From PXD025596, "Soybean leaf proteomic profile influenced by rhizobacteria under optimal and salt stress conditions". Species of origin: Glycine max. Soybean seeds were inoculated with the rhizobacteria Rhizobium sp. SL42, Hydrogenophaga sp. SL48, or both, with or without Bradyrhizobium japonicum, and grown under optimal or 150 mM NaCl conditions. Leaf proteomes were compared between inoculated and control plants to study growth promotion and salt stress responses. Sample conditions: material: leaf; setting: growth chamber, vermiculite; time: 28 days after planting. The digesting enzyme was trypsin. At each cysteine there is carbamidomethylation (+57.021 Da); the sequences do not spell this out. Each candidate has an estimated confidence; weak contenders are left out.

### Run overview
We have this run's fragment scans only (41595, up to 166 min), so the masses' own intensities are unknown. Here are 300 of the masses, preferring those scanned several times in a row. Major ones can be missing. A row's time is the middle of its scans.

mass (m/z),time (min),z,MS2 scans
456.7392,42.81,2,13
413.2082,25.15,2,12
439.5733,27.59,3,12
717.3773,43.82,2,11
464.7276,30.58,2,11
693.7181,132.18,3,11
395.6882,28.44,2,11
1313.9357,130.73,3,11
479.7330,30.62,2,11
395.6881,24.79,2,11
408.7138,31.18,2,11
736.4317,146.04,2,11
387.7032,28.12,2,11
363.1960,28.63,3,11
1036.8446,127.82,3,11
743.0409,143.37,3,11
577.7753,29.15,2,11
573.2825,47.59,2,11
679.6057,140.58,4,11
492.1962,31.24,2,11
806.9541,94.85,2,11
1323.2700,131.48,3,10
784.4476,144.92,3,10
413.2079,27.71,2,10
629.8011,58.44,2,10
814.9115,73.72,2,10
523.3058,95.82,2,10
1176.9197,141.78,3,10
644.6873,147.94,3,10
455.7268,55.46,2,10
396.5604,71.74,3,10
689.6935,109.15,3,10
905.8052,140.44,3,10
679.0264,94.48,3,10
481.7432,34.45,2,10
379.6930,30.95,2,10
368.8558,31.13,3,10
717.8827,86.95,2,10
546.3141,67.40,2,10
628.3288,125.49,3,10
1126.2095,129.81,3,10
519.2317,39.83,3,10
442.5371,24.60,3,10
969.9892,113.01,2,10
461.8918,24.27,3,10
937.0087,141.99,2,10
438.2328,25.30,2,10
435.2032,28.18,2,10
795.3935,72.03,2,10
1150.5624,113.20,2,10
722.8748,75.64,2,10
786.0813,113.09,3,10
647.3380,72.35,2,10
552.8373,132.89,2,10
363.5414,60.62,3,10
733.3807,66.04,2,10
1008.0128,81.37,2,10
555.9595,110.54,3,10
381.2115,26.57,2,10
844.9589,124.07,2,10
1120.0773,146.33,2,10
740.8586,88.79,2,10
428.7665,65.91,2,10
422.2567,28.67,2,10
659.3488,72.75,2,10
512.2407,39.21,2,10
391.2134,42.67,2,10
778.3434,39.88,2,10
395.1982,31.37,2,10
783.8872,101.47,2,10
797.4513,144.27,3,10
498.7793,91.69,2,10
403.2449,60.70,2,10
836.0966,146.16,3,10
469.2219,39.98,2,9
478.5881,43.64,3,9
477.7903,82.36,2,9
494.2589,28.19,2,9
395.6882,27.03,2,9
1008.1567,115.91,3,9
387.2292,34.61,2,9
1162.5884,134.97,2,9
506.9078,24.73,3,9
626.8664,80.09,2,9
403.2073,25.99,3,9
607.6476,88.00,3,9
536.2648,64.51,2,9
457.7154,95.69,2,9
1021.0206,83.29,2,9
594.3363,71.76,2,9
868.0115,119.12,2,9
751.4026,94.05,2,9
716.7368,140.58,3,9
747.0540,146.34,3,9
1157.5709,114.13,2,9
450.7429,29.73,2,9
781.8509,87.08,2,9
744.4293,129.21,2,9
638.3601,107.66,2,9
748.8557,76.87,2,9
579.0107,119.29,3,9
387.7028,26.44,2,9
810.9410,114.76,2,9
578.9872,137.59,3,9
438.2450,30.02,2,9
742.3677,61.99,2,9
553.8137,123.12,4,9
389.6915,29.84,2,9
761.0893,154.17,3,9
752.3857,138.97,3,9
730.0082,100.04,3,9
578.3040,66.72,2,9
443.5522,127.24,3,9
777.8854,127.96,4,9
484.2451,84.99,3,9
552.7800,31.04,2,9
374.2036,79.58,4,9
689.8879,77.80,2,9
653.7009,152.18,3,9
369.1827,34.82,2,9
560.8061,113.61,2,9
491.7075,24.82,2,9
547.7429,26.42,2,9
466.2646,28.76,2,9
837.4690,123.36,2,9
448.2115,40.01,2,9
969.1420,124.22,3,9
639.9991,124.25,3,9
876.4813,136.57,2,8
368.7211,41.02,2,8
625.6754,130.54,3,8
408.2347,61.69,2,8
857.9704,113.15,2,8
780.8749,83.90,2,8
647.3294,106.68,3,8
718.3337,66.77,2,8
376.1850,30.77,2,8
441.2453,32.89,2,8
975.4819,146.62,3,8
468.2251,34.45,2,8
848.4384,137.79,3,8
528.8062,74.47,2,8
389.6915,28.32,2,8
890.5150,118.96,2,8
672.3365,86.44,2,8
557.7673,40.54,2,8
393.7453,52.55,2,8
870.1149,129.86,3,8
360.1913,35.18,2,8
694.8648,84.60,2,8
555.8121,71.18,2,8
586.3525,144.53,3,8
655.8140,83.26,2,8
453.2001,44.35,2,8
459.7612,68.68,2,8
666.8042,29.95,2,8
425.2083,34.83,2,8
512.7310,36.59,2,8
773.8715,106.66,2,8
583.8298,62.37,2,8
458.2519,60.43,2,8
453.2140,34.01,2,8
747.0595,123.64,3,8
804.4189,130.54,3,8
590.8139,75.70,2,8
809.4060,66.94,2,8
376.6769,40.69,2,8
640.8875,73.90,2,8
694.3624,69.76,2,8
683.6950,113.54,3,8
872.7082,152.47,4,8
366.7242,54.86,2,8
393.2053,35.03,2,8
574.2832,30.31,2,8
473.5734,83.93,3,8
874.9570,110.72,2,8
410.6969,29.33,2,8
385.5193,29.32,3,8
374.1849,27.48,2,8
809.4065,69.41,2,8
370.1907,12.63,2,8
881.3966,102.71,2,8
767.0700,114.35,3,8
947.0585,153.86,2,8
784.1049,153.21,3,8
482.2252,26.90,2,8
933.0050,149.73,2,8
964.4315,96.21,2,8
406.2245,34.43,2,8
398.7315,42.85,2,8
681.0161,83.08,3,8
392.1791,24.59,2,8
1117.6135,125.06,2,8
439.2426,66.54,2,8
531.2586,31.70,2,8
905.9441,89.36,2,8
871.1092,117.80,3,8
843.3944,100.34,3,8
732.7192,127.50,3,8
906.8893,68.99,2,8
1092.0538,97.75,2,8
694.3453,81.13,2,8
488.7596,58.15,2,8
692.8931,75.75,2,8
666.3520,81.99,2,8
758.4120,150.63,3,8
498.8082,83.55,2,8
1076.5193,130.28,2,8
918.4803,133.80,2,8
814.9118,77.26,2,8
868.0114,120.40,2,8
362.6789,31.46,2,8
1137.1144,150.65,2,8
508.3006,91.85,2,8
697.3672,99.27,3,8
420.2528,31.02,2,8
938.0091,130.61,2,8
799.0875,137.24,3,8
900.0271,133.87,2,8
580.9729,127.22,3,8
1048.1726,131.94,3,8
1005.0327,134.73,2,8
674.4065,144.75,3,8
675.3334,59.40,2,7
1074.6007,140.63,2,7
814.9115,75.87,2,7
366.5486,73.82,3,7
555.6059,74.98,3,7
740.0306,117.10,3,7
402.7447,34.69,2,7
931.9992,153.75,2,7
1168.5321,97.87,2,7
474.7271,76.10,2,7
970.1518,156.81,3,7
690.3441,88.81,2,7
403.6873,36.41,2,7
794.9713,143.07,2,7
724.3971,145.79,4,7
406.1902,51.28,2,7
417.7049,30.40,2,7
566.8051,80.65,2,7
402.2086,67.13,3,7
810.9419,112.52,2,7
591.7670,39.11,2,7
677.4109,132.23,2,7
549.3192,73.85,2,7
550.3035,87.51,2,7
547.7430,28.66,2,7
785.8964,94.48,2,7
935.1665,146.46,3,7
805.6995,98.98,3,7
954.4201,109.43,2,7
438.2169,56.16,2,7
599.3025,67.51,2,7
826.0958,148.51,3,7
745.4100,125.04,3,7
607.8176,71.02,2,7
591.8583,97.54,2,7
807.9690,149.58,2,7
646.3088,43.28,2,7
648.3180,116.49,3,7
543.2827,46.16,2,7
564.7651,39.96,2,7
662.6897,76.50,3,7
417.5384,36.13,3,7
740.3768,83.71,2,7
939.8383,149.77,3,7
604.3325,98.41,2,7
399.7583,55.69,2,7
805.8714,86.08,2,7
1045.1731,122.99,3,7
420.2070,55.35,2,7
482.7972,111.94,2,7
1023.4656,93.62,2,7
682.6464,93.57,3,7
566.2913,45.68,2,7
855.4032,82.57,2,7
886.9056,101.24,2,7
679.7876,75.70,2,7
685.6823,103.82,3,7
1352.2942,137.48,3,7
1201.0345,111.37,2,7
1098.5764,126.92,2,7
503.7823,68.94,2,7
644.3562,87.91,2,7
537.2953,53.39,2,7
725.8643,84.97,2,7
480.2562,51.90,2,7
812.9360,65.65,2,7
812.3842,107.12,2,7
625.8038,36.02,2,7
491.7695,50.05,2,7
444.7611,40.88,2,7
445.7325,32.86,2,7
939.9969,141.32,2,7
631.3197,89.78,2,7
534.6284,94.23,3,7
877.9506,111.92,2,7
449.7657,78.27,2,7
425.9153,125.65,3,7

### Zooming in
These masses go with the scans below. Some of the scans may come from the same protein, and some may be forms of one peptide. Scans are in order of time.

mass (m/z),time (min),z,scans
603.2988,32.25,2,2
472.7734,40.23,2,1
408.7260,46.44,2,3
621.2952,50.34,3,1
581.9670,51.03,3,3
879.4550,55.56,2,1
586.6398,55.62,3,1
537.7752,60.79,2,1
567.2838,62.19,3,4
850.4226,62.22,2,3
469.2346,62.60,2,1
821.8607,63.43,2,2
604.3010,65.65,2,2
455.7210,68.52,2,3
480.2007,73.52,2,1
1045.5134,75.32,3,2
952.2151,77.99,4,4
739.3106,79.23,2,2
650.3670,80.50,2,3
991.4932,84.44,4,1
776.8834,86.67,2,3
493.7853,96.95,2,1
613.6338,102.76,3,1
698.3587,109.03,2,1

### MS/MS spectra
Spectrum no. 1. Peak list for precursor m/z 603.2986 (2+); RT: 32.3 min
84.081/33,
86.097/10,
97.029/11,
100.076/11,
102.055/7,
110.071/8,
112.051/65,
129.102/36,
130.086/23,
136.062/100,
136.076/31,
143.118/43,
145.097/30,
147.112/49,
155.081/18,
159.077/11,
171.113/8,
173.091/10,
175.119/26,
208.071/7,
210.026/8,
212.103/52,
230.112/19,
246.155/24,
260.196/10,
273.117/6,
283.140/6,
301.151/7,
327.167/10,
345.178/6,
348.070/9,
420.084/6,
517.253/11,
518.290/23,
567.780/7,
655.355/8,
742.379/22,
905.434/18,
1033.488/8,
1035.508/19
Peak labels: y1 at 147.112, y5 at 518.290, y6 at 655.355, y7 at 742.379, y8 at 905.434, y10 at 1033.488, y10^2 at 517.253, y11^2 at 567.780, b2 at 173.091, b3 at 230.112, b4 at 301.151, y1-H2O at 129.102, y1-NH3 at 130.086, b2-H2O at 155.081, b3-H2O at 212.103, b4-H2O at 283.140, a2 at 145.097, internal TG at 159.077, internal SQG at 273.117, imm K-NH3 at 84.081, imm H at 110.071, imm Y at 136.076
Best candidate: ATGAYSHSQGVK
Est. probability: 0.99
Source protein: alanine transaminase (ALAAT1, I1KHJ4)

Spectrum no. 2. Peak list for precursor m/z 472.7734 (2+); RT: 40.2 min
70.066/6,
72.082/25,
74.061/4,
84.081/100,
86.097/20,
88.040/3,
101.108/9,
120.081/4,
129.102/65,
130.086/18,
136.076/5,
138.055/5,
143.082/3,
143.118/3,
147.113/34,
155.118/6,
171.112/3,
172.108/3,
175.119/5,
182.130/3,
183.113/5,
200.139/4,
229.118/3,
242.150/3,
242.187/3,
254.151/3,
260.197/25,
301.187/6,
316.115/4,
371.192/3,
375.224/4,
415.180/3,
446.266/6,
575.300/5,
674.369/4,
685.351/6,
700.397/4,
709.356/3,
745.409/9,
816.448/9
Peak labels: y1 at 147.113, y2 at 260.197, y3 at 375.224, y4 at 446.266, y5 at 575.300, y6 at 674.369, y7 at 745.409, y8 at 816.448, b2 at 200.139, b7 at 685.351, y1-H2O at 129.102, y1-NH3 at 130.086, y2-H2O at 242.187, b2-H2O at 182.130, b2-NH3 at 183.113, b3-NH3 at 254.151, a1 at 101.108, internal AA at 143.082, internal AV-CO at 143.118, internal AV at 171.112, internal VE at 229.118, internal AAV at 242.150, internal EAD at 316.115, internal AAVE at 371.192, internal VEAD at 415.180, imm V at 72.082, imm K-NH3 at 84.081, imm L/I at 86.097, imm D at 88.040
Best candidate: KAAVEADLK
Est. probability: 0.99
Source protein: Remorin (LOC100499700, C6SVM4)

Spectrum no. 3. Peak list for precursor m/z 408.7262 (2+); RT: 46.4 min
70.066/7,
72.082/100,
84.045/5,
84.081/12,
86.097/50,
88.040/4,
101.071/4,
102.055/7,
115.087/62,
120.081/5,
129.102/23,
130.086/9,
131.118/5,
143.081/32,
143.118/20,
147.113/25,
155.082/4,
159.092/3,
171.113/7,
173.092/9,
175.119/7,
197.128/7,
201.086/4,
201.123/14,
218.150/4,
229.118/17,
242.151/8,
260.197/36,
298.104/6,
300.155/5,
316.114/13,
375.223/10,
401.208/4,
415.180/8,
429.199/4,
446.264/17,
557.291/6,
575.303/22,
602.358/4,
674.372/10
Relative to scan 2, this peptide measures about 128.09 Da lighter. Shared peaks include scan 2's y1, y2, y3, y4, y5 and y6.
Peak labels: y1 at 147.113, y2 at 260.197, y3 at 375.223, y4 at 446.264, y5 at 575.303, y6 at 674.372, b2 at 143.081, b3 at 242.151, y1-H2O at 129.102, y1-NH3 at 130.086, y5-H2O at 557.291, a2 at 115.087, internal AV-CO at 143.118, internal AV at 171.113, internal EA-CO at 173.092, internal EA at 201.086, internal VE-CO at 201.123, internal VE at 229.118, internal EAD-H2O at 298.104, internal AVE at 300.155, internal EAD at 316.114, internal VEAD at 415.180, internal EADL at 429.199, imm V at 72.082, imm E-H2O at 84.045, imm K-NH3 at 84.081, imm L/I at 86.097, imm D at 88.040, imm E at 102.055
Best candidate: AAVEADLK
Est. probability: 0.99
Source protein: Remorin (LOC100499700, C6SVM4)

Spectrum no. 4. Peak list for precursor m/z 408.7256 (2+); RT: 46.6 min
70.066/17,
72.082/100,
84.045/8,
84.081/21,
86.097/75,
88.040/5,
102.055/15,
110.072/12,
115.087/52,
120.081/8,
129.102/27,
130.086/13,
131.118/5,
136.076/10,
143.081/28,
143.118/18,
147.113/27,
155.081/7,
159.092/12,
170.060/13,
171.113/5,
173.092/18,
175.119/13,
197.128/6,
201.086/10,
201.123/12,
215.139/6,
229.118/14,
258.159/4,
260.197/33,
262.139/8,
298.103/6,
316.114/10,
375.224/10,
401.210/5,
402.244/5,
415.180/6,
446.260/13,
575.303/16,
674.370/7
Same precursor as scan 3 and at about the same time. Shared peaks include scan 3's b2, y1, y2, y3, y4, y5 and y6.
Peak labels: y1 at 147.113, y2 at 260.197, y3 at 375.224, y4 at 446.260, y5 at 575.303, y6 at 674.370, b2 at 143.081, y1-H2O at 129.102, y1-NH3 at 130.086, a2 at 115.087, internal AV-CO at 143.118, internal AV at 171.113, internal EA-CO at 173.092, internal EA at 201.086, internal VE-CO at 201.123, internal VE at 229.118, internal EAD-H2O at 298.103, internal EAD at 316.114, internal VEAD at 415.180, imm V at 72.082, imm E-H2O at 84.045, imm K-NH3 at 84.081, imm L/I at 86.097, imm D at 88.040, imm E at 102.055
Best candidate: AAVEADLK
Est. probability: 0.99
Source protein: Remorin (LOC100499700, C6SVM4)

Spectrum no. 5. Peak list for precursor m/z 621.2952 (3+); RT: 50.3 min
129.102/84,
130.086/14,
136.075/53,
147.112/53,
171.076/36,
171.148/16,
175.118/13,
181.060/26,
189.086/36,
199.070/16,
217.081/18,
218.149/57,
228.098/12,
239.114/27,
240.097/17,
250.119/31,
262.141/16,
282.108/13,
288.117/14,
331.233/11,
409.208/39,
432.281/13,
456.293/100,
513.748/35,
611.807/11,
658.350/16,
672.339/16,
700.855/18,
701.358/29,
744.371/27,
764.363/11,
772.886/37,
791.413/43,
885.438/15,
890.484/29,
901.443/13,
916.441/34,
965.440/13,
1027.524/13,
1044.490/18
Peak labels: y1 at 147.112, y2 at 218.149, y3 at 331.233, y4 at 432.281, y7 at 791.413, y8 at 890.484, y9 at 1027.524, y12^2 at 672.339, y13^2 at 700.855, y14^2 at 744.371, y15^2 at 772.886, b2 at 217.081, y1-H2O at 129.102, y1-NH3 at 130.086, y15-NH3^2 at 764.363, b2-H2O at 199.070, a2 at 189.086, y13^2 iso1 at 701.358
Best candidate: ESTGSGTNTHVETETLAK
Est. probability: 0.99
Source protein: Vacuolar protein sorting-associated protein 26A (LOC100813307, I1KFL5)

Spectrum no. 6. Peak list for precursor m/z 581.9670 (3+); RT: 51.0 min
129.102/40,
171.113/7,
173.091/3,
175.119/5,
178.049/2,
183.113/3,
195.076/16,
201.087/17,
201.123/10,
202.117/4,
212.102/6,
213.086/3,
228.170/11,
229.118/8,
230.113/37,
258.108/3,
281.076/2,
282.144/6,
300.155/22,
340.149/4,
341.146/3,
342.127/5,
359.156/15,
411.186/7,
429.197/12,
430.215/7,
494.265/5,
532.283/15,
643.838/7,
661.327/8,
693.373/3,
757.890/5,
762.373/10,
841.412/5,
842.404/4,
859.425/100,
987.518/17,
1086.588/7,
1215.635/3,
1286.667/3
Peak labels: y1 at 175.119, y5 at 532.283, y6 at 661.327, y7 at 762.373, y8 at 859.425, y8^2 at 430.215, y9 at 987.518, y9^2 at 494.265, y10 at 1086.588, y11 at 1215.635, y12 at 1286.667, y12^2 at 643.838, y13^2 at 693.373, y14^2 at 757.890, b2 at 230.113, b3 at 359.156, y8-H2O at 841.412, y8-NH3 at 842.404, b2-H2O at 212.102, b2-NH3 at 213.086, b3-H2O at 341.146, b3-NH3 at 342.127, a2 at 202.117, internal VA at 171.113, internal AE-CO at 173.091, internal AE at 201.087, internal EV-CO at 201.123, internal VK at 228.170, internal EV at 229.118, internal QE at 258.108, internal EVA-H2O at 282.144, internal EVA at 300.155, internal EVAE at 429.197
Best candidate: TQEVAEVKPTEGSVNR
Est. probability: 0.99
Source protein: Remorin (LOC100499700, C6SVM4)

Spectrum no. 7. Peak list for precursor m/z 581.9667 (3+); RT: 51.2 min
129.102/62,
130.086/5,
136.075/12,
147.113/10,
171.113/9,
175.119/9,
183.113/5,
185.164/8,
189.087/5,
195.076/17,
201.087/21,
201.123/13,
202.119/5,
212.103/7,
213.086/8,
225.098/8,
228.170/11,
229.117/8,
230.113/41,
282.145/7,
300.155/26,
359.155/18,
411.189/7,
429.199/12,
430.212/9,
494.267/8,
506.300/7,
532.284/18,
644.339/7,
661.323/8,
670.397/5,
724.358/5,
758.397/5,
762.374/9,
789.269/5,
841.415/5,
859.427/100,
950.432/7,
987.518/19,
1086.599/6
Same precursor as scan 6 and at about the same time. Recurring here: scan 6's y5, y6, y7, y8, y8^2, y9, y9^2 and y10.
Peak labels: y1 at 175.119, y5 at 532.284, y6 at 661.323, y7 at 762.374, y8 at 859.427, y8^2 at 430.212, y9 at 987.518, y9^2 at 494.267, y10 at 1086.599, b2 at 230.113, b3 at 359.155, y8-H2O at 841.415, b2-H2O at 212.103, b2-NH3 at 213.086, a2 at 202.119, internal VA at 171.113, internal AE at 201.087, internal EV-CO at 201.123, internal VK at 228.170, internal EV at 229.117, internal EVA-H2O at 282.145, internal EVA at 300.155, internal EVAE at 429.199
Best candidate: TQEVAEVKPTEGSVNR
Est. probability: 0.99
Source protein: Remorin (LOC100499700, C6SVM4)

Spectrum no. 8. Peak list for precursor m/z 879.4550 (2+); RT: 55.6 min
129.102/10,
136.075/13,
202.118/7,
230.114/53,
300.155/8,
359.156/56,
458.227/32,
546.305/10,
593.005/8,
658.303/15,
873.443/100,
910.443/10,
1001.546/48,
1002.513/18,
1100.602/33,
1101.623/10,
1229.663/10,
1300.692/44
Peak labels: y5 at 546.305, y8 at 873.443, y9 at 1001.546, y10 at 1100.602, y11 at 1229.663, y12 at 1300.692, b2 at 230.114, b3 at 359.156, b4 at 458.227, b6 at 658.303, a2 at 202.118, internal EVA at 300.155
Best candidate: TQEVAEVKPTEGSINR
Est. probability: 0.99
Source protein: a variant or close relative of Remorin (LOC100499700, C6SVM4)

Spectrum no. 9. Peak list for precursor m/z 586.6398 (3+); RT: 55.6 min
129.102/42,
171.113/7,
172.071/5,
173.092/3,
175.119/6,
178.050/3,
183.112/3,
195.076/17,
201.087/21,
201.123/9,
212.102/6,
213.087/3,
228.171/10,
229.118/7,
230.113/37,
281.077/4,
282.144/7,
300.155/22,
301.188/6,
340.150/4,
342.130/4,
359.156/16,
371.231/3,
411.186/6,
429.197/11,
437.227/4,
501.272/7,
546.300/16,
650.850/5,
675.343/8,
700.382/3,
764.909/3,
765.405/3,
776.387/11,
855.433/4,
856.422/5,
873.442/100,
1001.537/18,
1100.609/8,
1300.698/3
The same neutral mass as scan 8, in a different charge state and at about the same time. The peaks in common include scan 8's b2, b3, y5, y8, y9, y10 and y12.
Peak labels: y1 at 175.119, y5 at 546.300, y6 at 675.343, y7 at 776.387, y8 at 873.442, y8^2 at 437.227, y9 at 1001.537, y9^2 at 501.272, y10 at 1100.609, y12 at 1300.698, y12^2 at 650.850, y13^2 at 700.382, y14^2 at 764.909, b2 at 230.113, b3 at 359.156, y8-H2O at 855.433, y8-NH3 at 856.422, b2-H2O at 212.102, b2-NH3 at 213.087, b3-NH3 at 342.130, internal VA at 171.113, internal AE-CO at 173.092, internal SI-H2O at 183.112, internal AE at 201.087, internal SI at 201.123, internal VK at 228.171, internal EV at 229.118, internal EVA-H2O at 282.144, internal EVA at 300.155, internal EVAE at 429.197, y14^2 iso1 at 765.405
Best candidate: TQEVAEVKPTEGSINR
Est. probability: 0.99
Source protein: a variant or close relative of Remorin (LOC100499700, C6SVM4)

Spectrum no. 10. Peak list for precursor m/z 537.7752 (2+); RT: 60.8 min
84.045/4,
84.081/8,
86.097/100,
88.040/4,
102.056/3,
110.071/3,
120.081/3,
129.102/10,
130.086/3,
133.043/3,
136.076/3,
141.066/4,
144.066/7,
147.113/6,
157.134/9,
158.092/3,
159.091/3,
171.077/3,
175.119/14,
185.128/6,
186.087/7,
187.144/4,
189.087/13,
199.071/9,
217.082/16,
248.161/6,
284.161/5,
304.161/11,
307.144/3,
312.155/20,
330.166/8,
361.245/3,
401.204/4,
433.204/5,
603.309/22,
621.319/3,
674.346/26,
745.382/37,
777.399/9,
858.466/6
Peak labels: y1 at 175.119, y2 at 304.161, y3 at 433.204, y5 at 603.309, y6 at 674.346, y7 at 745.382, y8 at 858.466, b2 at 217.082, b3 at 330.166, b4 at 401.204, y1-NH3 at 158.092, b2-H2O at 199.071, b3-H2O at 312.155, a1 at 88.040, a2 at 189.087, internal IA-CO at 157.134, internal IA at 185.128, imm E-H2O at 84.045, imm L/I at 86.097, imm E at 102.056
Best candidate: DTIAAGIEER
Est. probability: 0.99
Source protein: alanine transaminase (ALAAT1, I1KHJ4)

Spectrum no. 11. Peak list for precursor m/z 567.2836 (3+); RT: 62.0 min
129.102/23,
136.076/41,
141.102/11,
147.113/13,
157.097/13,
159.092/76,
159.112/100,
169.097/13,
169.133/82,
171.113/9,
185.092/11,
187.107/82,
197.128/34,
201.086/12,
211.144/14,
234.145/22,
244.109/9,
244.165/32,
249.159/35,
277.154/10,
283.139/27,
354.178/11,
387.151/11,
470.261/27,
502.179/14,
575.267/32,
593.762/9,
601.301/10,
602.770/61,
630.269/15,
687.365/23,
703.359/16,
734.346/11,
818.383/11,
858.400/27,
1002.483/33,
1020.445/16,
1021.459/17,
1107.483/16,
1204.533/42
Peak labels: y1 at 147.113, y2 at 234.145, y5 at 575.267, y6 at 703.359, y7 at 818.383, y9 at 1020.445, y10 at 1107.483, y11 at 1204.533, y11^2 at 602.770, b2 at 187.107, y1-H2O at 129.102, y11-H2O^2 at 593.762, b2-H2O at 169.097, a2 at 159.112, internal PS-CO at 157.097, internal PV-CO at 169.133, internal PS at 185.092, internal PV at 197.128, internal IP at 211.144, internal PSSD at 387.151, internal PSSDD at 502.179, internal PSSDDK at 630.269
Best candidate: SVIPVPSSDDKPDESK
Est. probability: 0.99
Source protein: Remorin (LOC100499700, C6SVM4)

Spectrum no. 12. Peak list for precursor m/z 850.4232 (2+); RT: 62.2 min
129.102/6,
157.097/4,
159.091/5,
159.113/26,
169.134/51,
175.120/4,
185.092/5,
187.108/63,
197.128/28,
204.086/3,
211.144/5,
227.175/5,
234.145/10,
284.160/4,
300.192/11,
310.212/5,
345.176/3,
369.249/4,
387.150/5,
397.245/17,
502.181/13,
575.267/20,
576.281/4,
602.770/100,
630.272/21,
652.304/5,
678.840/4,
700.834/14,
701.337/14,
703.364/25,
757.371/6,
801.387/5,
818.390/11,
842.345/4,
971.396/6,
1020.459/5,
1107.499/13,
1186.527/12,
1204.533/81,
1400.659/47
Same neutral mass as scan 11, at another charge and at about the same time. Recurring here: scan 11's b2, y2, y5, y6, y7, y9, y11 and y11^2.
Peak labels: y2 at 234.145, y5 at 575.267, y6 at 703.364, y7 at 818.390, y9 at 1020.459, y11 at 1204.533, y11^2 at 602.770, y12^2 at 652.304, y13 at 1400.659, y13^2 at 700.834, y14^2 at 757.371, b2 at 187.108, b3 at 300.192, b4 at 397.245, y1-H2O at 129.102, y3-H2O at 345.176, y11-H2O at 1186.527, a2 at 159.113, a4 at 369.249, internal PS-CO at 157.097, internal PV-CO at 169.134, internal PS at 185.092, internal PV at 197.128, internal IP at 211.144, internal VPS at 284.160, internal VIP at 310.212, internal PSSD at 387.150, internal PSSDD at 502.181, internal PSSDDK at 630.272, y13^2 iso1 at 701.337
Best candidate: SVIPVPSSDDKPDESK
Est. probability: 0.99
Source protein: Remorin (LOC100499700, C6SVM4)

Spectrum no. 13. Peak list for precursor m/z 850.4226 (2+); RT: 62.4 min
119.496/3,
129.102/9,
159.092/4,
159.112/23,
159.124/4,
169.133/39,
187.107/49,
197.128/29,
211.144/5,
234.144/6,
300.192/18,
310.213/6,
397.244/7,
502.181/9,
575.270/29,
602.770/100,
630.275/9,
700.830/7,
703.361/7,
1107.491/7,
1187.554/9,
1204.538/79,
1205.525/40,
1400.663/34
The same precursor as scan 12 and at about the same time. Shared peaks include that scan's b4, y2, y5, y6, y11, y11^2, y13 and y13^2.
Peak labels: y2 at 234.144, y5 at 575.270, y6 at 703.361, y11 at 1204.538, y11^2 at 602.770, y13 at 1400.663, y13^2 at 700.830, b2 at 187.107, b3 at 300.192, b4 at 397.244, y1-H2O at 129.102, a2 at 159.112, internal PV-CO at 169.133, internal PV at 197.128, internal IP at 211.144, internal VIP at 310.213, internal PSSDD at 502.181, internal PSSDDK at 630.275
Best candidate: SVIPVPSSDDKPDESK
Est. probability: 0.99
Source protein: Remorin (LOC100499700, C6SVM4)

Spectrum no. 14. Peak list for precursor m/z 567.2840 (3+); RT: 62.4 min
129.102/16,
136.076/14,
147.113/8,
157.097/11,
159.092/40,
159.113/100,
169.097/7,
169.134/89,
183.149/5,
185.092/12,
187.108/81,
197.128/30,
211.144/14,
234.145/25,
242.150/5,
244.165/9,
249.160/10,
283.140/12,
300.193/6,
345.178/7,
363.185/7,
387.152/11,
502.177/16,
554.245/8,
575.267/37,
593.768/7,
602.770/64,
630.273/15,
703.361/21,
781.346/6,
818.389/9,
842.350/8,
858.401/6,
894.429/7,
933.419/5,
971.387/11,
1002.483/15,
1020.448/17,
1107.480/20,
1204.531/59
The same neutral mass as scan 13, at another charge and at about the same time. Shared peaks include scan 13's b2, b3, y2, y5, y6, y11 and y11^2.
Peak labels: y1 at 147.113, y2 at 234.145, y3 at 363.185, y5 at 575.267, y6 at 703.361, y7 at 818.389, y8 at 933.419, y9 at 1020.448, y10 at 1107.480, y10^2 at 554.245, y11 at 1204.531, y11^2 at 602.770, b2 at 187.108, b3 at 300.193, y1-H2O at 129.102, y3-H2O at 345.178, y11-H2O^2 at 593.768, b2-H2O at 169.097, a2 at 159.113, internal PS-CO at 157.097, internal PV-CO at 169.134, internal IP-CO at 183.149, internal PS at 185.092, internal PV at 197.128, internal IP at 211.144, internal PSSD at 387.152, internal PSSDD at 502.177, internal PSSDDK at 630.273
Best candidate: SVIPVPSSDDKPDESK
Est. probability: 0.99
Source protein: Remorin (LOC100499700, C6SVM4)

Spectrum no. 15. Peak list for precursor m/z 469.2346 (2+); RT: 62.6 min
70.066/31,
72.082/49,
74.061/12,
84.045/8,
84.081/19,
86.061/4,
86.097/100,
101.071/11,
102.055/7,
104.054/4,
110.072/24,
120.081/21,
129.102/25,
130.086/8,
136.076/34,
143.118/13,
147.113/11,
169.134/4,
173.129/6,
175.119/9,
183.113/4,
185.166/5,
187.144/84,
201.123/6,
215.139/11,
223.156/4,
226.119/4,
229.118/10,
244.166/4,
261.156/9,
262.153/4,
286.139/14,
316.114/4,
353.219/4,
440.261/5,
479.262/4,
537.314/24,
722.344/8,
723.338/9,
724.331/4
Peak labels: y1 at 147.113, y2 at 261.156, y4 at 479.262, b2 at 215.139, y1-H2O at 129.102, y1-NH3 at 130.086, a1 at 74.061, a2 at 187.144, internal EDA at 316.114, imm E-H2O at 84.045, imm K-NH3 at 84.081, imm L/I at 86.097, imm E at 102.055, imm F at 120.081
Best candidate: TLEDAFNK
Est. probability: 0.99
Source protein: alanine transaminase (ALAAT1, I1KHJ4)

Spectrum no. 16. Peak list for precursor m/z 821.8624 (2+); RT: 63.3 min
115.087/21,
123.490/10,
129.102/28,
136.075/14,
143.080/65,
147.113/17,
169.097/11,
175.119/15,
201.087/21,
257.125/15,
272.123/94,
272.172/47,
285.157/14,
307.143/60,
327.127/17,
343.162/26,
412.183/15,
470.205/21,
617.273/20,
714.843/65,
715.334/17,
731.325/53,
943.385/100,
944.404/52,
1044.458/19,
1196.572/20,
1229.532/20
Peak labels: y1 at 147.113, y2 at 307.143, y3 at 470.205, y4 at 617.273, y5 at 731.325, y7 at 943.385, y8 at 1044.458, y10 at 1229.532, b2 at 143.080, b3 at 272.123, b4 at 343.162, y1-H2O at 129.102, a2 at 115.087, internal AE at 201.087, internal AAN at 257.125, internal PDN at 327.127, imm Y at 136.075
Best candidate: AAEAANATPDNFYCK
Est. probability: 0.99
Source protein: alanine transaminase (ALAAT1, I1KHJ4)

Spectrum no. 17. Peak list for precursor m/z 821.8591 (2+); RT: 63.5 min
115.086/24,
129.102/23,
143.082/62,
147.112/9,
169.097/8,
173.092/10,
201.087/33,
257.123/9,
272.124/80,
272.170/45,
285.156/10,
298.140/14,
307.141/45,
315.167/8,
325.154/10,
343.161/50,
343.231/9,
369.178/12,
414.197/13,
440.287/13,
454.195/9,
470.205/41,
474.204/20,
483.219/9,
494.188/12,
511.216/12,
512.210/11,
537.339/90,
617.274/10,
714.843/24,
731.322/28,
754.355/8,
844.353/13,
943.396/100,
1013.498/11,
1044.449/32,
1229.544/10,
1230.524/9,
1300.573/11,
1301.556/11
The same precursor as scan 16 and at about the same time. The peaks in common include scan 16's b4, y1, y2, y3, y4, y5, y7 and y8.
Peak labels: y1 at 147.112, y2 at 307.141, y3 at 470.205, y4 at 617.274, y5 at 731.322, y7 at 943.396, y8 at 1044.449, y11 at 1300.573, b2 at 143.082, b3 at 272.124, b4 at 343.161, b5 at 414.197, y1-H2O at 129.102, b4-H2O at 325.154, b6-NH3 at 511.216, a2 at 115.086, a4 at 315.167, internal AT at 173.092, internal AE at 201.087, internal AAN at 257.123
Best candidate: AAEAANATPDNFYCK
Est. probability: 0.99
Source protein: alanine transaminase (ALAAT1, I1KHJ4)

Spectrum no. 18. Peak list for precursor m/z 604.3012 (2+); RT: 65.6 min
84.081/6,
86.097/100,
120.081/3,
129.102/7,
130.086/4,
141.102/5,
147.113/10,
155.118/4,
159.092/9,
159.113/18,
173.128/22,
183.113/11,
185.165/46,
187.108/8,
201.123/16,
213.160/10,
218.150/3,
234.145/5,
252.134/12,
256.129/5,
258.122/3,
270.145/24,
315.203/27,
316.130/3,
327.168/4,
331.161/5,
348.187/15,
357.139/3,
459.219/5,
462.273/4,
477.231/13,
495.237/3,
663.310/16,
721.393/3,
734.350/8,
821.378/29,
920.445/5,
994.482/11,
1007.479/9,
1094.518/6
Peak labels: y1 at 147.113, y2 at 234.145, y3 at 348.187, y4 at 477.231, y5 at 663.310, y6 at 734.350, y7 at 821.378, y8 at 920.445, y9 at 1007.479, y10 at 1094.518, b2 at 201.123, y1-H2O at 129.102, y1-NH3 at 130.086, y3-NH3 at 331.161, y4-H2O at 459.219, y9-H2O^2 at 495.237, b2-H2O at 183.113, b3-H2O at 270.145, a2 at 173.128, internal SV-CO at 159.113, internal SV at 187.108, internal AW at 258.122, internal WE at 316.130, imm K-NH3 at 84.081, imm L/I at 86.097, imm W at 159.092
Best candidate: LSSVSAWENSK
Est. probability: 0.99
Source protein: Remorin (LOC100499700, C6SVM4)

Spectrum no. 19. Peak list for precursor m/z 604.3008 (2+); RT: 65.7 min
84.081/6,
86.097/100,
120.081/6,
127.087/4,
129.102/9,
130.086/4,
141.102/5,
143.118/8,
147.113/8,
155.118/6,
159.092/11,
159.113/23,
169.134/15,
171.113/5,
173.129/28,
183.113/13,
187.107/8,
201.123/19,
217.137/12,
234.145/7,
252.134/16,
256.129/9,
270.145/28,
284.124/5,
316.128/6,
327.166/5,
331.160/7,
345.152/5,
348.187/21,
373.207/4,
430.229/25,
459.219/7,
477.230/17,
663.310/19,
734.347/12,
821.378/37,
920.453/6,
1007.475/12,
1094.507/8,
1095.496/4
Same precursor as scan 18 and at about the same time. Shared peaks include scan 18's y3, y4, y5, y6, y7, y8, y9 and y10.
Peak labels: y1 at 147.113, y2 at 234.145, y3 at 348.187, y4 at 477.230, y5 at 663.310, y6 at 734.347, y7 at 821.378, y8 at 920.453, y9 at 1007.475, y10 at 1094.507, b2 at 201.123, y1-H2O at 129.102, y1-NH3 at 130.086, y3-NH3 at 331.160, y4-H2O at 459.219, b2-H2O at 183.113, b3-H2O at 270.145, a2 at 173.129, internal SV-CO at 159.113, internal SV at 187.107, internal WE at 316.128, imm K-NH3 at 84.081, imm L/I at 86.097, imm W at 159.092
Best candidate: LSSVSAWENSK
Est. probability: 0.99
Source protein: Remorin (LOC100499700, C6SVM4)

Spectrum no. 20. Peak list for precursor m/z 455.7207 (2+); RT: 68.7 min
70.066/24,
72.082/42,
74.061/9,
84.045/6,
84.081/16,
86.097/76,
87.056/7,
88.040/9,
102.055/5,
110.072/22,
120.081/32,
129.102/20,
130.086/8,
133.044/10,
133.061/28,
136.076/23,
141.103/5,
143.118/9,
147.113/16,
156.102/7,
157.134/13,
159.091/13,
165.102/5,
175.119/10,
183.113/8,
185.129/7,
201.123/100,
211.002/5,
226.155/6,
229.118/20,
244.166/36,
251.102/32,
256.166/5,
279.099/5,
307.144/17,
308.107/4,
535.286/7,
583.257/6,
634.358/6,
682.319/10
Peak labels: y1 at 147.113, y2 at 307.144, y4 at 583.257, y5 at 682.319, b2 at 229.118, y1-H2O at 129.102, y1-NH3 at 130.086, a1 at 88.040, a2 at 201.123, internal FC at 308.107, imm V at 72.082, imm E-H2O at 84.045, imm K-NH3 at 84.081, imm L/I at 86.097, imm E at 102.055, imm F at 120.081, imm C(cam) at 133.044
Best candidate: DIVEFCK
Est. probability: 0.90
Source protein: alanine transaminase (ALAAT1, I1KHJ4)

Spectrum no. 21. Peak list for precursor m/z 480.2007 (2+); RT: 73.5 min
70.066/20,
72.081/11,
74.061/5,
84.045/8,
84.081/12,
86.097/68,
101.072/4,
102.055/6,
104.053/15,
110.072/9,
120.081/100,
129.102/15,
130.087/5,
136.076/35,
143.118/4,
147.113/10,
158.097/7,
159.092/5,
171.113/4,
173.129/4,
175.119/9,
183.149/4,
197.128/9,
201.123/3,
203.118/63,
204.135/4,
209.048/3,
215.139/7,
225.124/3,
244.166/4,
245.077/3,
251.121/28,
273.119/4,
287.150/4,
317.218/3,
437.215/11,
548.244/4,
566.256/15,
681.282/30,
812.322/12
Peak labels: y3 at 437.215, y4 at 566.256, y5 at 681.282, y6 at 812.322, y2-NH3 at 273.119, y4-H2O at 548.244, a2 at 251.121, imm E-H2O at 84.045, imm E at 102.055, imm M at 104.053, imm F at 120.081
Best candidate: FMDEFRD
Est. probability: 0.99
Source protein: alanine transaminase (ALAAT1, I1KHJ4)

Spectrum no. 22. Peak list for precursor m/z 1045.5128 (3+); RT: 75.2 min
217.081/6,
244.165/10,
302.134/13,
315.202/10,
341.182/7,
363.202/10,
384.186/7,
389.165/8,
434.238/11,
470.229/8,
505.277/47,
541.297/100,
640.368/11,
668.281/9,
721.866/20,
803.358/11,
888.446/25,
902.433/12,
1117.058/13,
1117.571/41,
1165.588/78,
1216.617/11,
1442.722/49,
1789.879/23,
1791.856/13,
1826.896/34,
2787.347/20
Peak labels: y2 at 244.165, y3 at 315.202, y5 at 541.297, y6 at 640.368, y14 at 1442.722, y14^2 at 721.866, y23^2 at 1117.058, y24^2 at 1165.588, b3 at 302.134, b4 at 389.165, y8-H2O at 888.446, internal ES at 217.081, internal PPPA at 363.202, internal APSQ at 384.186, internal PPPAA at 434.238, internal PPPAAA at 505.277
Best candidate: TAESESVTPPPAAAPSQAPPAAEAEHVPEAPK
Est. probability: 0.90
Source protein: Remorin (LOC100499700, C6SVM4)

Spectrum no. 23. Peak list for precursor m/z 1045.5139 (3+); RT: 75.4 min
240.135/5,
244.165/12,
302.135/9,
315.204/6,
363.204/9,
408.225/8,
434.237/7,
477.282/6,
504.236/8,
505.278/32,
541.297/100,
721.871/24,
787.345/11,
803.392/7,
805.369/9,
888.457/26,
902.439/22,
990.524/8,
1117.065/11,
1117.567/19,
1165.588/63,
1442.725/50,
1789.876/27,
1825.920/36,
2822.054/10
Same precursor as scan 22 and at about the same time. Shared peaks include that scan's b3, y2, y3, y5, y14, y14^2, y23^2 and y24^2.
Peak labels: y2 at 244.165, y3 at 315.204, y5 at 541.297, y14 at 1442.725, y14^2 at 721.871, y18 at 1825.920, y23^2 at 1117.065, y24^2 at 1165.588, b3 at 302.135, b8 at 805.369, b19 at 1789.876, y8-H2O at 888.457, b8-H2O at 787.345, internal PAA at 240.135, internal PPPA at 363.204, internal PPAAA at 408.225, internal PPPAA at 434.237, internal PPPAAA at 505.278, y23^2 iso1 at 1117.567
Best candidate: TAESESVTPPPAAAPSQAPPAAEAEHVPEAPK
Est. probability: 0.90
Source protein: Remorin (LOC100499700, C6SVM4)

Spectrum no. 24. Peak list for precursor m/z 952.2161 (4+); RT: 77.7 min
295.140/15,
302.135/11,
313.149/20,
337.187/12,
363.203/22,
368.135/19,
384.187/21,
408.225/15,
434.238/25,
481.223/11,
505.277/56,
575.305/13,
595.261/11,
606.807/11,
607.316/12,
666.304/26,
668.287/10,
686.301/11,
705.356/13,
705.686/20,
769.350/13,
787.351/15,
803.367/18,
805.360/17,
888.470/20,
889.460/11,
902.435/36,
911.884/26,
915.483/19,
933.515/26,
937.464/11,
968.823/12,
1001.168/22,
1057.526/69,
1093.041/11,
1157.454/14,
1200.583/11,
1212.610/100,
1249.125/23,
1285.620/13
Relative to scan 23, this peptide measures about 671.32 Da heavier. Shared peaks include scan 23's b3 and b8. Moved by the same mass, divided by the ion's charge: scan 23's y2 to 915.483 (y8 here), y5 to 1212.610 (y11 here), y14^2 to 1057.526 (y20^2 here).
Peak labels: y5 at 575.305, y8 at 915.483, y11 at 1212.610, y11^2 at 606.807, y20^2 at 1057.526, y20^3 at 705.356, y21^2 at 1093.041, y23^2 at 1200.583, y24^2 at 1249.125, y29^3 at 968.823, y30^3 at 1001.168, b3 at 302.135, b8 at 805.360, b7-H2O at 686.301, b8-H2O at 787.351, internal PSQ-H2O at 295.140, internal PSQ at 313.149, internal PPAA at 337.187, internal PPPA at 363.203, internal APSQ at 384.187, internal PPAAA at 408.225, internal PPPAA at 434.238, internal PPPAAA at 505.277, y20^3 iso1 at 705.686
Best candidate: TAESESVTPPPAAAPSQAPPAAEAEHVPEAPKDVAEEK
Est. probability: 0.90
Source protein: Remorin (LOC100499700, C6SVM4)

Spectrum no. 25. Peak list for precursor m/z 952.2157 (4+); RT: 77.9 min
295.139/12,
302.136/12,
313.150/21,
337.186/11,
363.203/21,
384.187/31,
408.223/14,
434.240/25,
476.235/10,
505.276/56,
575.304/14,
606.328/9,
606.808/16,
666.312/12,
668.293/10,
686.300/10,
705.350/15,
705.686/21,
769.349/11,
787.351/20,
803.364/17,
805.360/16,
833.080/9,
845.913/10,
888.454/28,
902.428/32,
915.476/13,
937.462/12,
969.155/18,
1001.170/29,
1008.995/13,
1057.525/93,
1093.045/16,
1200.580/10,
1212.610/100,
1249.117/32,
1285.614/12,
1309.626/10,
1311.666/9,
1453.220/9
The same precursor as scan 24 and at about the same time. Shared peaks include scan 24's y11, y11^2, y20^2, y20^3, y21^2, y23^2, y24^2 and y30^3.
Peak labels: y4 at 476.235, y5 at 575.304, y8 at 915.476, y11 at 1212.610, y11^2 at 606.808, y12 at 1311.666, y19^2 at 1008.995, y20^2 at 1057.525, y20^3 at 705.350, y21^2 at 1093.045, y23^2 at 1200.580, y24^2 at 1249.117, y24^3 at 833.080, y30^3 at 1001.170, b3 at 302.136, b8 at 805.360, b14 at 1309.626, b7-H2O at 686.300, b8-H2O at 787.351, internal PSQ-H2O at 295.139, internal PSQ at 313.150, internal PPAA at 337.186, internal PPPA at 363.203, internal APSQ at 384.187, internal PPAAA at 408.223, internal PPPAA at 434.240, internal PPPAAA at 505.276, y20^3 iso1 at 705.686
Best candidate: TAESESVTPPPAAAPSQAPPAAEAEHVPEAPKDVAEEK
Est. probability: 0.90
Source protein: Remorin (LOC100499700, C6SVM4)

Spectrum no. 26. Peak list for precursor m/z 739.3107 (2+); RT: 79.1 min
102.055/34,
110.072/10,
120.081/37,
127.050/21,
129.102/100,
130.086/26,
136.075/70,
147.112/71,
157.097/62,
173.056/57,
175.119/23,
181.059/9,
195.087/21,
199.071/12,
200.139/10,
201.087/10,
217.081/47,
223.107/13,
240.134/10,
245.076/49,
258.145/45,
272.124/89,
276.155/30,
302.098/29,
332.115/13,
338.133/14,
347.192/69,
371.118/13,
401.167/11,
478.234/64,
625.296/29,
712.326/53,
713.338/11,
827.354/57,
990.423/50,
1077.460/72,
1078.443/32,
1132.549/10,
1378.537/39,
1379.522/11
Peak labels: y1 at 147.112, y2 at 276.155, y3 at 347.192, y4 at 478.234, y5 at 625.296, y6 at 712.326, y7 at 827.354, y8 at 990.423, y9 at 1077.460, y12 at 1378.537, b2 at 157.097, b3 at 272.124, b4 at 401.167, y1-NH3 at 130.086, y2-H2O at 258.145, a2 at 129.102, internal GD at 173.056, internal ES-H2O at 199.071, internal AE at 201.087, internal ES at 217.081, internal DE at 245.076, internal GDE at 302.098, imm E at 102.055, imm F at 120.081, imm Y at 136.075
Best candidate: VGDESYDSFMAEK
Est. probability: 0.99
Source protein: alanine transaminase (ALAAT1, I1KHJ4)

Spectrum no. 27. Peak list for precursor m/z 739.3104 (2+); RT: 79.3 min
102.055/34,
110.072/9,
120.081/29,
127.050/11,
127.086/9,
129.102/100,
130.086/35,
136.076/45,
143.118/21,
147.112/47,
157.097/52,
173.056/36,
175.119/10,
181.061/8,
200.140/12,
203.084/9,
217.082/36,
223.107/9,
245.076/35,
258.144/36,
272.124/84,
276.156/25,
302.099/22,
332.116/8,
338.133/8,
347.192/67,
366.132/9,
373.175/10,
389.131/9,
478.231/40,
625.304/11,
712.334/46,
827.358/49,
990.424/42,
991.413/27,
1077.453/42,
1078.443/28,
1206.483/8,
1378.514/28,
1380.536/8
The same precursor as scan 26 and at about the same time. Shared peaks include that scan's y2, y3, y4, y5, y6, y7, y8 and y9.
Peak labels: y1 at 147.112, y2 at 276.156, y3 at 347.192, y4 at 478.231, y5 at 625.304, y6 at 712.334, y7 at 827.358, y8 at 990.424, y9 at 1077.453, b2 at 157.097, b3 at 272.124, y1-NH3 at 130.086, y2-H2O at 258.144, a2 at 129.102, internal GD at 173.056, internal MA at 203.084, internal ES at 217.082, internal DE at 245.076, internal GDE at 302.099, internal SYD at 366.132, internal GDES at 389.131, imm E at 102.055, imm F at 120.081, imm Y at 136.076
Best candidate: VGDESYDSFMAEK
Est. probability: 0.99
Source protein: alanine transaminase (ALAAT1, I1KHJ4)

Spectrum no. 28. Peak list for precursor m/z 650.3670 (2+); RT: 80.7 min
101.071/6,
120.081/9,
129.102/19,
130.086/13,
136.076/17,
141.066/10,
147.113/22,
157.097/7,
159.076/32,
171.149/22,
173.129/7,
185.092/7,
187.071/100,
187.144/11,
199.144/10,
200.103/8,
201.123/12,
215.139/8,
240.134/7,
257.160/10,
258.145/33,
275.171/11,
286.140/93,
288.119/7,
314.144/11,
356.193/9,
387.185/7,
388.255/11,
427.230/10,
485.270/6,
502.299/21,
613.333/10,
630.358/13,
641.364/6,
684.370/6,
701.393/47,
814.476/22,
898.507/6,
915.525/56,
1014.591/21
Peak labels: y1 at 147.113, y2 at 275.171, y3 at 388.255, y4 at 502.299, y5 at 630.358, y6 at 701.393, y7 at 814.476, y8 at 915.525, y9 at 1014.591, b2 at 187.071, b3 at 286.140, y1-H2O at 129.102, y1-NH3 at 130.086, y2-H2O at 257.160, y4-NH3 at 485.270, y5-NH3 at 613.333, y6-NH3 at 684.370, y8-NH3 at 898.507, a2 at 159.076, a3 at 258.145, precursor-H2O^2 at 641.364, internal VV-CO at 171.149, internal VT-CO at 173.129, internal TL-CO at 187.144, internal VV at 199.144, internal AQ at 200.103, internal VT at 201.123, internal TL at 215.139, internal AQN at 314.144, internal QNL at 356.193, internal LAQN at 427.230, imm Q at 101.071
Best candidate: GEVVTLAQNLQK
Est. probability: 0.99
Source protein: alanine transaminase (ALAAT1, I1KHJ4)

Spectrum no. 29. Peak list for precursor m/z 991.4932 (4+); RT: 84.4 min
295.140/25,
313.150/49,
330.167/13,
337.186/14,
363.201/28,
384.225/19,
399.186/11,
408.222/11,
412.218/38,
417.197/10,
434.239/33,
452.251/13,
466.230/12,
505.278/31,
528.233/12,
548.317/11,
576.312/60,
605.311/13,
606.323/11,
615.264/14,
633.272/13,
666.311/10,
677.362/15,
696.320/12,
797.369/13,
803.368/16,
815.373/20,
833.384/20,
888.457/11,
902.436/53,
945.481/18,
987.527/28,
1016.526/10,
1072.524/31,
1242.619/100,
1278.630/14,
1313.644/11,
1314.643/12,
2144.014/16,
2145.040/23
Peak labels: y5 at 605.311, y8 at 945.481, y9 at 1016.526, y11 at 1242.619, y20 at 2144.014, y20^2 at 1072.524, y25^2 at 1313.644, b3 at 330.167, b4 at 417.197, b6 at 633.272, b8 at 833.384, b4-H2O at 399.186, b5-H2O at 528.233, b6-H2O at 615.264, b8-H2O at 815.373, internal PSQ-H2O at 295.140, internal PSQ at 313.150, internal PPAA at 337.186, internal PPPA at 363.201, internal PPAAA at 408.222, internal PSQV at 412.218, internal PPPAA at 434.239, internal PPAAE at 466.230, internal PPPAAA at 505.278, internal PSQVPP at 606.323
Best candidate: TVESESVTPPPAAAAPSQVPPAAEAEHVPEAPKDVTEEK
Est. probability: 0.90
Source protein: a variant or close relative of Remorin (LOC100499700, C6SVM4)

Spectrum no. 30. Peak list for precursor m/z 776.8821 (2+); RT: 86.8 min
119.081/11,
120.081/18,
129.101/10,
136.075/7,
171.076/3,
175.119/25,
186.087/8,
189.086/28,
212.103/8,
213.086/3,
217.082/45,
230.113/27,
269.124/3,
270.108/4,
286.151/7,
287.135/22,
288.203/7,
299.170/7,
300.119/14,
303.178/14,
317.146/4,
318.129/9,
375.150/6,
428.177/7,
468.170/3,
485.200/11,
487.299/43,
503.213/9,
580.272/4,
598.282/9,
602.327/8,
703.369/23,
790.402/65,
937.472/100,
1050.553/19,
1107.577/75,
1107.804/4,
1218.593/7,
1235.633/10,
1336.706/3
Peak labels: y1 at 175.119, y2 at 303.178, y4 at 487.299, y5 at 602.327, y6 at 703.369, y7 at 790.402, y8 at 937.472, y9 at 1050.553, y10 at 1107.577, y11 at 1235.633, b2 at 217.082, b3 at 318.129, b5 at 503.213, y2-NH3 at 286.151, y11-NH3 at 1218.593, b3-H2O at 300.119, b4-H2O at 428.177, b5-H2O at 485.200, b6-H2O at 598.282, a2 at 189.086, internal QG at 186.087, internal TQ-H2O at 212.103, internal TQ at 230.113, internal TQG-H2O at 269.124, internal TQG at 287.135, internal QGL at 299.170, internal STDA at 375.150, imm F at 120.081
Best candidate: SETQGLFSTDAIQR
Est. probability: 0.99
Source protein: alanine transaminase (ALAAT1, I1KHJ4)

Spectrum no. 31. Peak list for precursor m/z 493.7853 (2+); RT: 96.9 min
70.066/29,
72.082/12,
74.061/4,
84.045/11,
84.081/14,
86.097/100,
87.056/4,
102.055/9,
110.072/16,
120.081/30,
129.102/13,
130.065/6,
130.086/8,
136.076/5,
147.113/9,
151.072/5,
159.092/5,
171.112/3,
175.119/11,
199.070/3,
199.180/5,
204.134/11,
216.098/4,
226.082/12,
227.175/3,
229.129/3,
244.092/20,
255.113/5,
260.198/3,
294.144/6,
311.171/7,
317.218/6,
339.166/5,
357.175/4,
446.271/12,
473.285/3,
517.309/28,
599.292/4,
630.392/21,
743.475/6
Peak labels: y1 at 175.119, y4 at 446.271, y5 at 517.309, y6 at 630.392, y7 at 743.475, b2 at 244.092, b3 at 357.175, y2-NH3 at 229.129, b2-H2O at 226.082, b3-H2O at 339.166, a1 at 102.055, a2 at 216.098, internal IL-CO at 199.180, internal IL at 227.175, imm E-H2O at 84.045, imm L/I at 86.097, imm N at 87.056
Best candidate: ENILASLAR
Est. probability: 0.99
Source protein: alanine transaminase (ALAAT1, I1KHJ4)

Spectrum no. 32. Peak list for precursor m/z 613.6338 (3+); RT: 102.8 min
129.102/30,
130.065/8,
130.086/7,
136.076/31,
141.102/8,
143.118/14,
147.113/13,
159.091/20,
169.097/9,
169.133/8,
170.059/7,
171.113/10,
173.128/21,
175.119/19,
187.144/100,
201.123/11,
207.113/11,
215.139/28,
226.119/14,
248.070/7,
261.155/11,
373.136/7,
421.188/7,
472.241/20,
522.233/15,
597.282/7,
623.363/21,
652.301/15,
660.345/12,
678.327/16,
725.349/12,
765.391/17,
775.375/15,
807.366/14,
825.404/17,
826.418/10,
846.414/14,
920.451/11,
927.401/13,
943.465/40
Against scan 15, this peptide measures about 901.42 Da heavier. Recurring here: scan 15's b2, y1 and y2.
Peak labels: y1 at 147.113, y2 at 261.155, y3 at 421.188, y4 at 522.233, y6 at 678.327, y7 at 807.366, y8 at 920.451, b2 at 215.139, y1-H2O at 129.102, y1-NH3 at 130.086, a2 at 187.144
Best candidate: TLEDAFNKLEGVTCNK
Est. probability: 0.99
Source protein: alanine transaminase (ALAAT1, I1KHJ4)

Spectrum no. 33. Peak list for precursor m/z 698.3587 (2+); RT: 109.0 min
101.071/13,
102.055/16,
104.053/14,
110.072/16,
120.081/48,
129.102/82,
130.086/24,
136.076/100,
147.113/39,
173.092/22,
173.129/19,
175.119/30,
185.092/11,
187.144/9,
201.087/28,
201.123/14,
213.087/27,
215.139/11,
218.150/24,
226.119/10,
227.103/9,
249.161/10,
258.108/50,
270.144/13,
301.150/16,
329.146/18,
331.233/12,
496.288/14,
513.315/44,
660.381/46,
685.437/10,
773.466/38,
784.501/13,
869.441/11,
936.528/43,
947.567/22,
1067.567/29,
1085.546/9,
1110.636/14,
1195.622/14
Peak labels: y1 at 175.119, y4 at 513.315, y5 at 660.381, y6 at 773.466, y7 at 936.528, y8 at 1067.567, y10 at 1195.622, b2 at 201.087, b3 at 258.108, b4 at 329.146, y4-NH3 at 496.288, a2 at 173.092, a4 at 301.150, internal PQ at 226.119, imm Q at 101.071, imm E at 102.055, imm M at 104.053, imm F at 120.081, imm Y at 136.076
Best candidate: AEGAMYLFPQIR
Est. probability: 0.99
Source protein: alanine transaminase (ALAAT1, I1KHJ4)

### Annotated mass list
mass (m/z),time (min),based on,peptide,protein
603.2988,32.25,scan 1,ATGAYSHSQGVK,ALAAT1
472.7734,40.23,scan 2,KAAVEADLK,Remorin (C6SVM4)
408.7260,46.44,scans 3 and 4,AAVEADLK,Remorin (C6SVM4)
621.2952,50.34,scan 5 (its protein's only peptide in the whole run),ESTGSGTNTHVETETLAK,Vacuolar protein sorting-associated protein 26A (I1KFL5) (rests on one peptide)
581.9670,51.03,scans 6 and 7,TQEVAEVKPTEGSVNR,Remorin (C6SVM4)
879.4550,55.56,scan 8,TQEVAEVKPTEGSINR,a variant or close relative of Remorin (C6SVM4)
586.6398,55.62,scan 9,TQEVAEVKPTEGSINR,a variant or close relative of Remorin (C6SVM4)
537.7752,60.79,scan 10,DTIAAGIEER,ALAAT1
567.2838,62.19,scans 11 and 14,SVIPVPSSDDKPDESK,Remorin (C6SVM4)
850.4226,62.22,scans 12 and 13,SVIPVPSSDDKPDESK,Remorin (C6SVM4)
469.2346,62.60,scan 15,TLEDAFNK,ALAAT1
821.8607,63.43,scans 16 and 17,AAEAANATPDNFYCK,ALAAT1
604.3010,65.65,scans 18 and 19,LSSVSAWENSK,Remorin (C6SVM4)
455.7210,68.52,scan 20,DIVEFCK,ALAAT1
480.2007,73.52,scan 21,FMDEFRD,ALAAT1
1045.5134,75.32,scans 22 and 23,TAESESVTPPPAAAPSQAPPAAEAEHVPEAPK,Remorin (C6SVM4)
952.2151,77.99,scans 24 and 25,TAESESVTPPPAAAPSQAPPAAEAEHVPEAPKDVAEEK,Remorin (C6SVM4)
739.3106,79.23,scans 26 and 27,VGDESYDSFMAEK,ALAAT1
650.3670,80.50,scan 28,GEVVTLAQNLQK,ALAAT1
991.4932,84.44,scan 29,TVESESVTPPPAAAAPSQVPPAAEAEHVPEAPKDVTEEK,a variant or close relative of Remorin (C6SVM4)
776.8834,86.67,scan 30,SETQGLFSTDAIQR,ALAAT1
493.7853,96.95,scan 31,ENILASLAR,ALAAT1
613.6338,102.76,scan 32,TLEDAFNKLEGVTCNK,ALAAT1
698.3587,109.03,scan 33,AEGAMYLFPQIR,ALAAT1

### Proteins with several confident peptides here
- Scans 1, 10, 15, 16, 17, 20, 21, 26, 27, 28, 30, 31, 32 and 33: 12 peptides of alanine transaminase (ALAAT1, I1KHJ4). These scans cover residues 82-93, 142-155, 167-178, 182-191, 302-308, 411-432, 436-463, 471-485 and 535-541 of its 541 residues.
- Scans 2, 3, 4, 6, 7, 8, 9, 11, 12, 13, 14, 18, 19, 22, 23, 24, 25 and 29: 9 peptides of Remorin (LOC100499700, C6SVM4) or of its close relatives.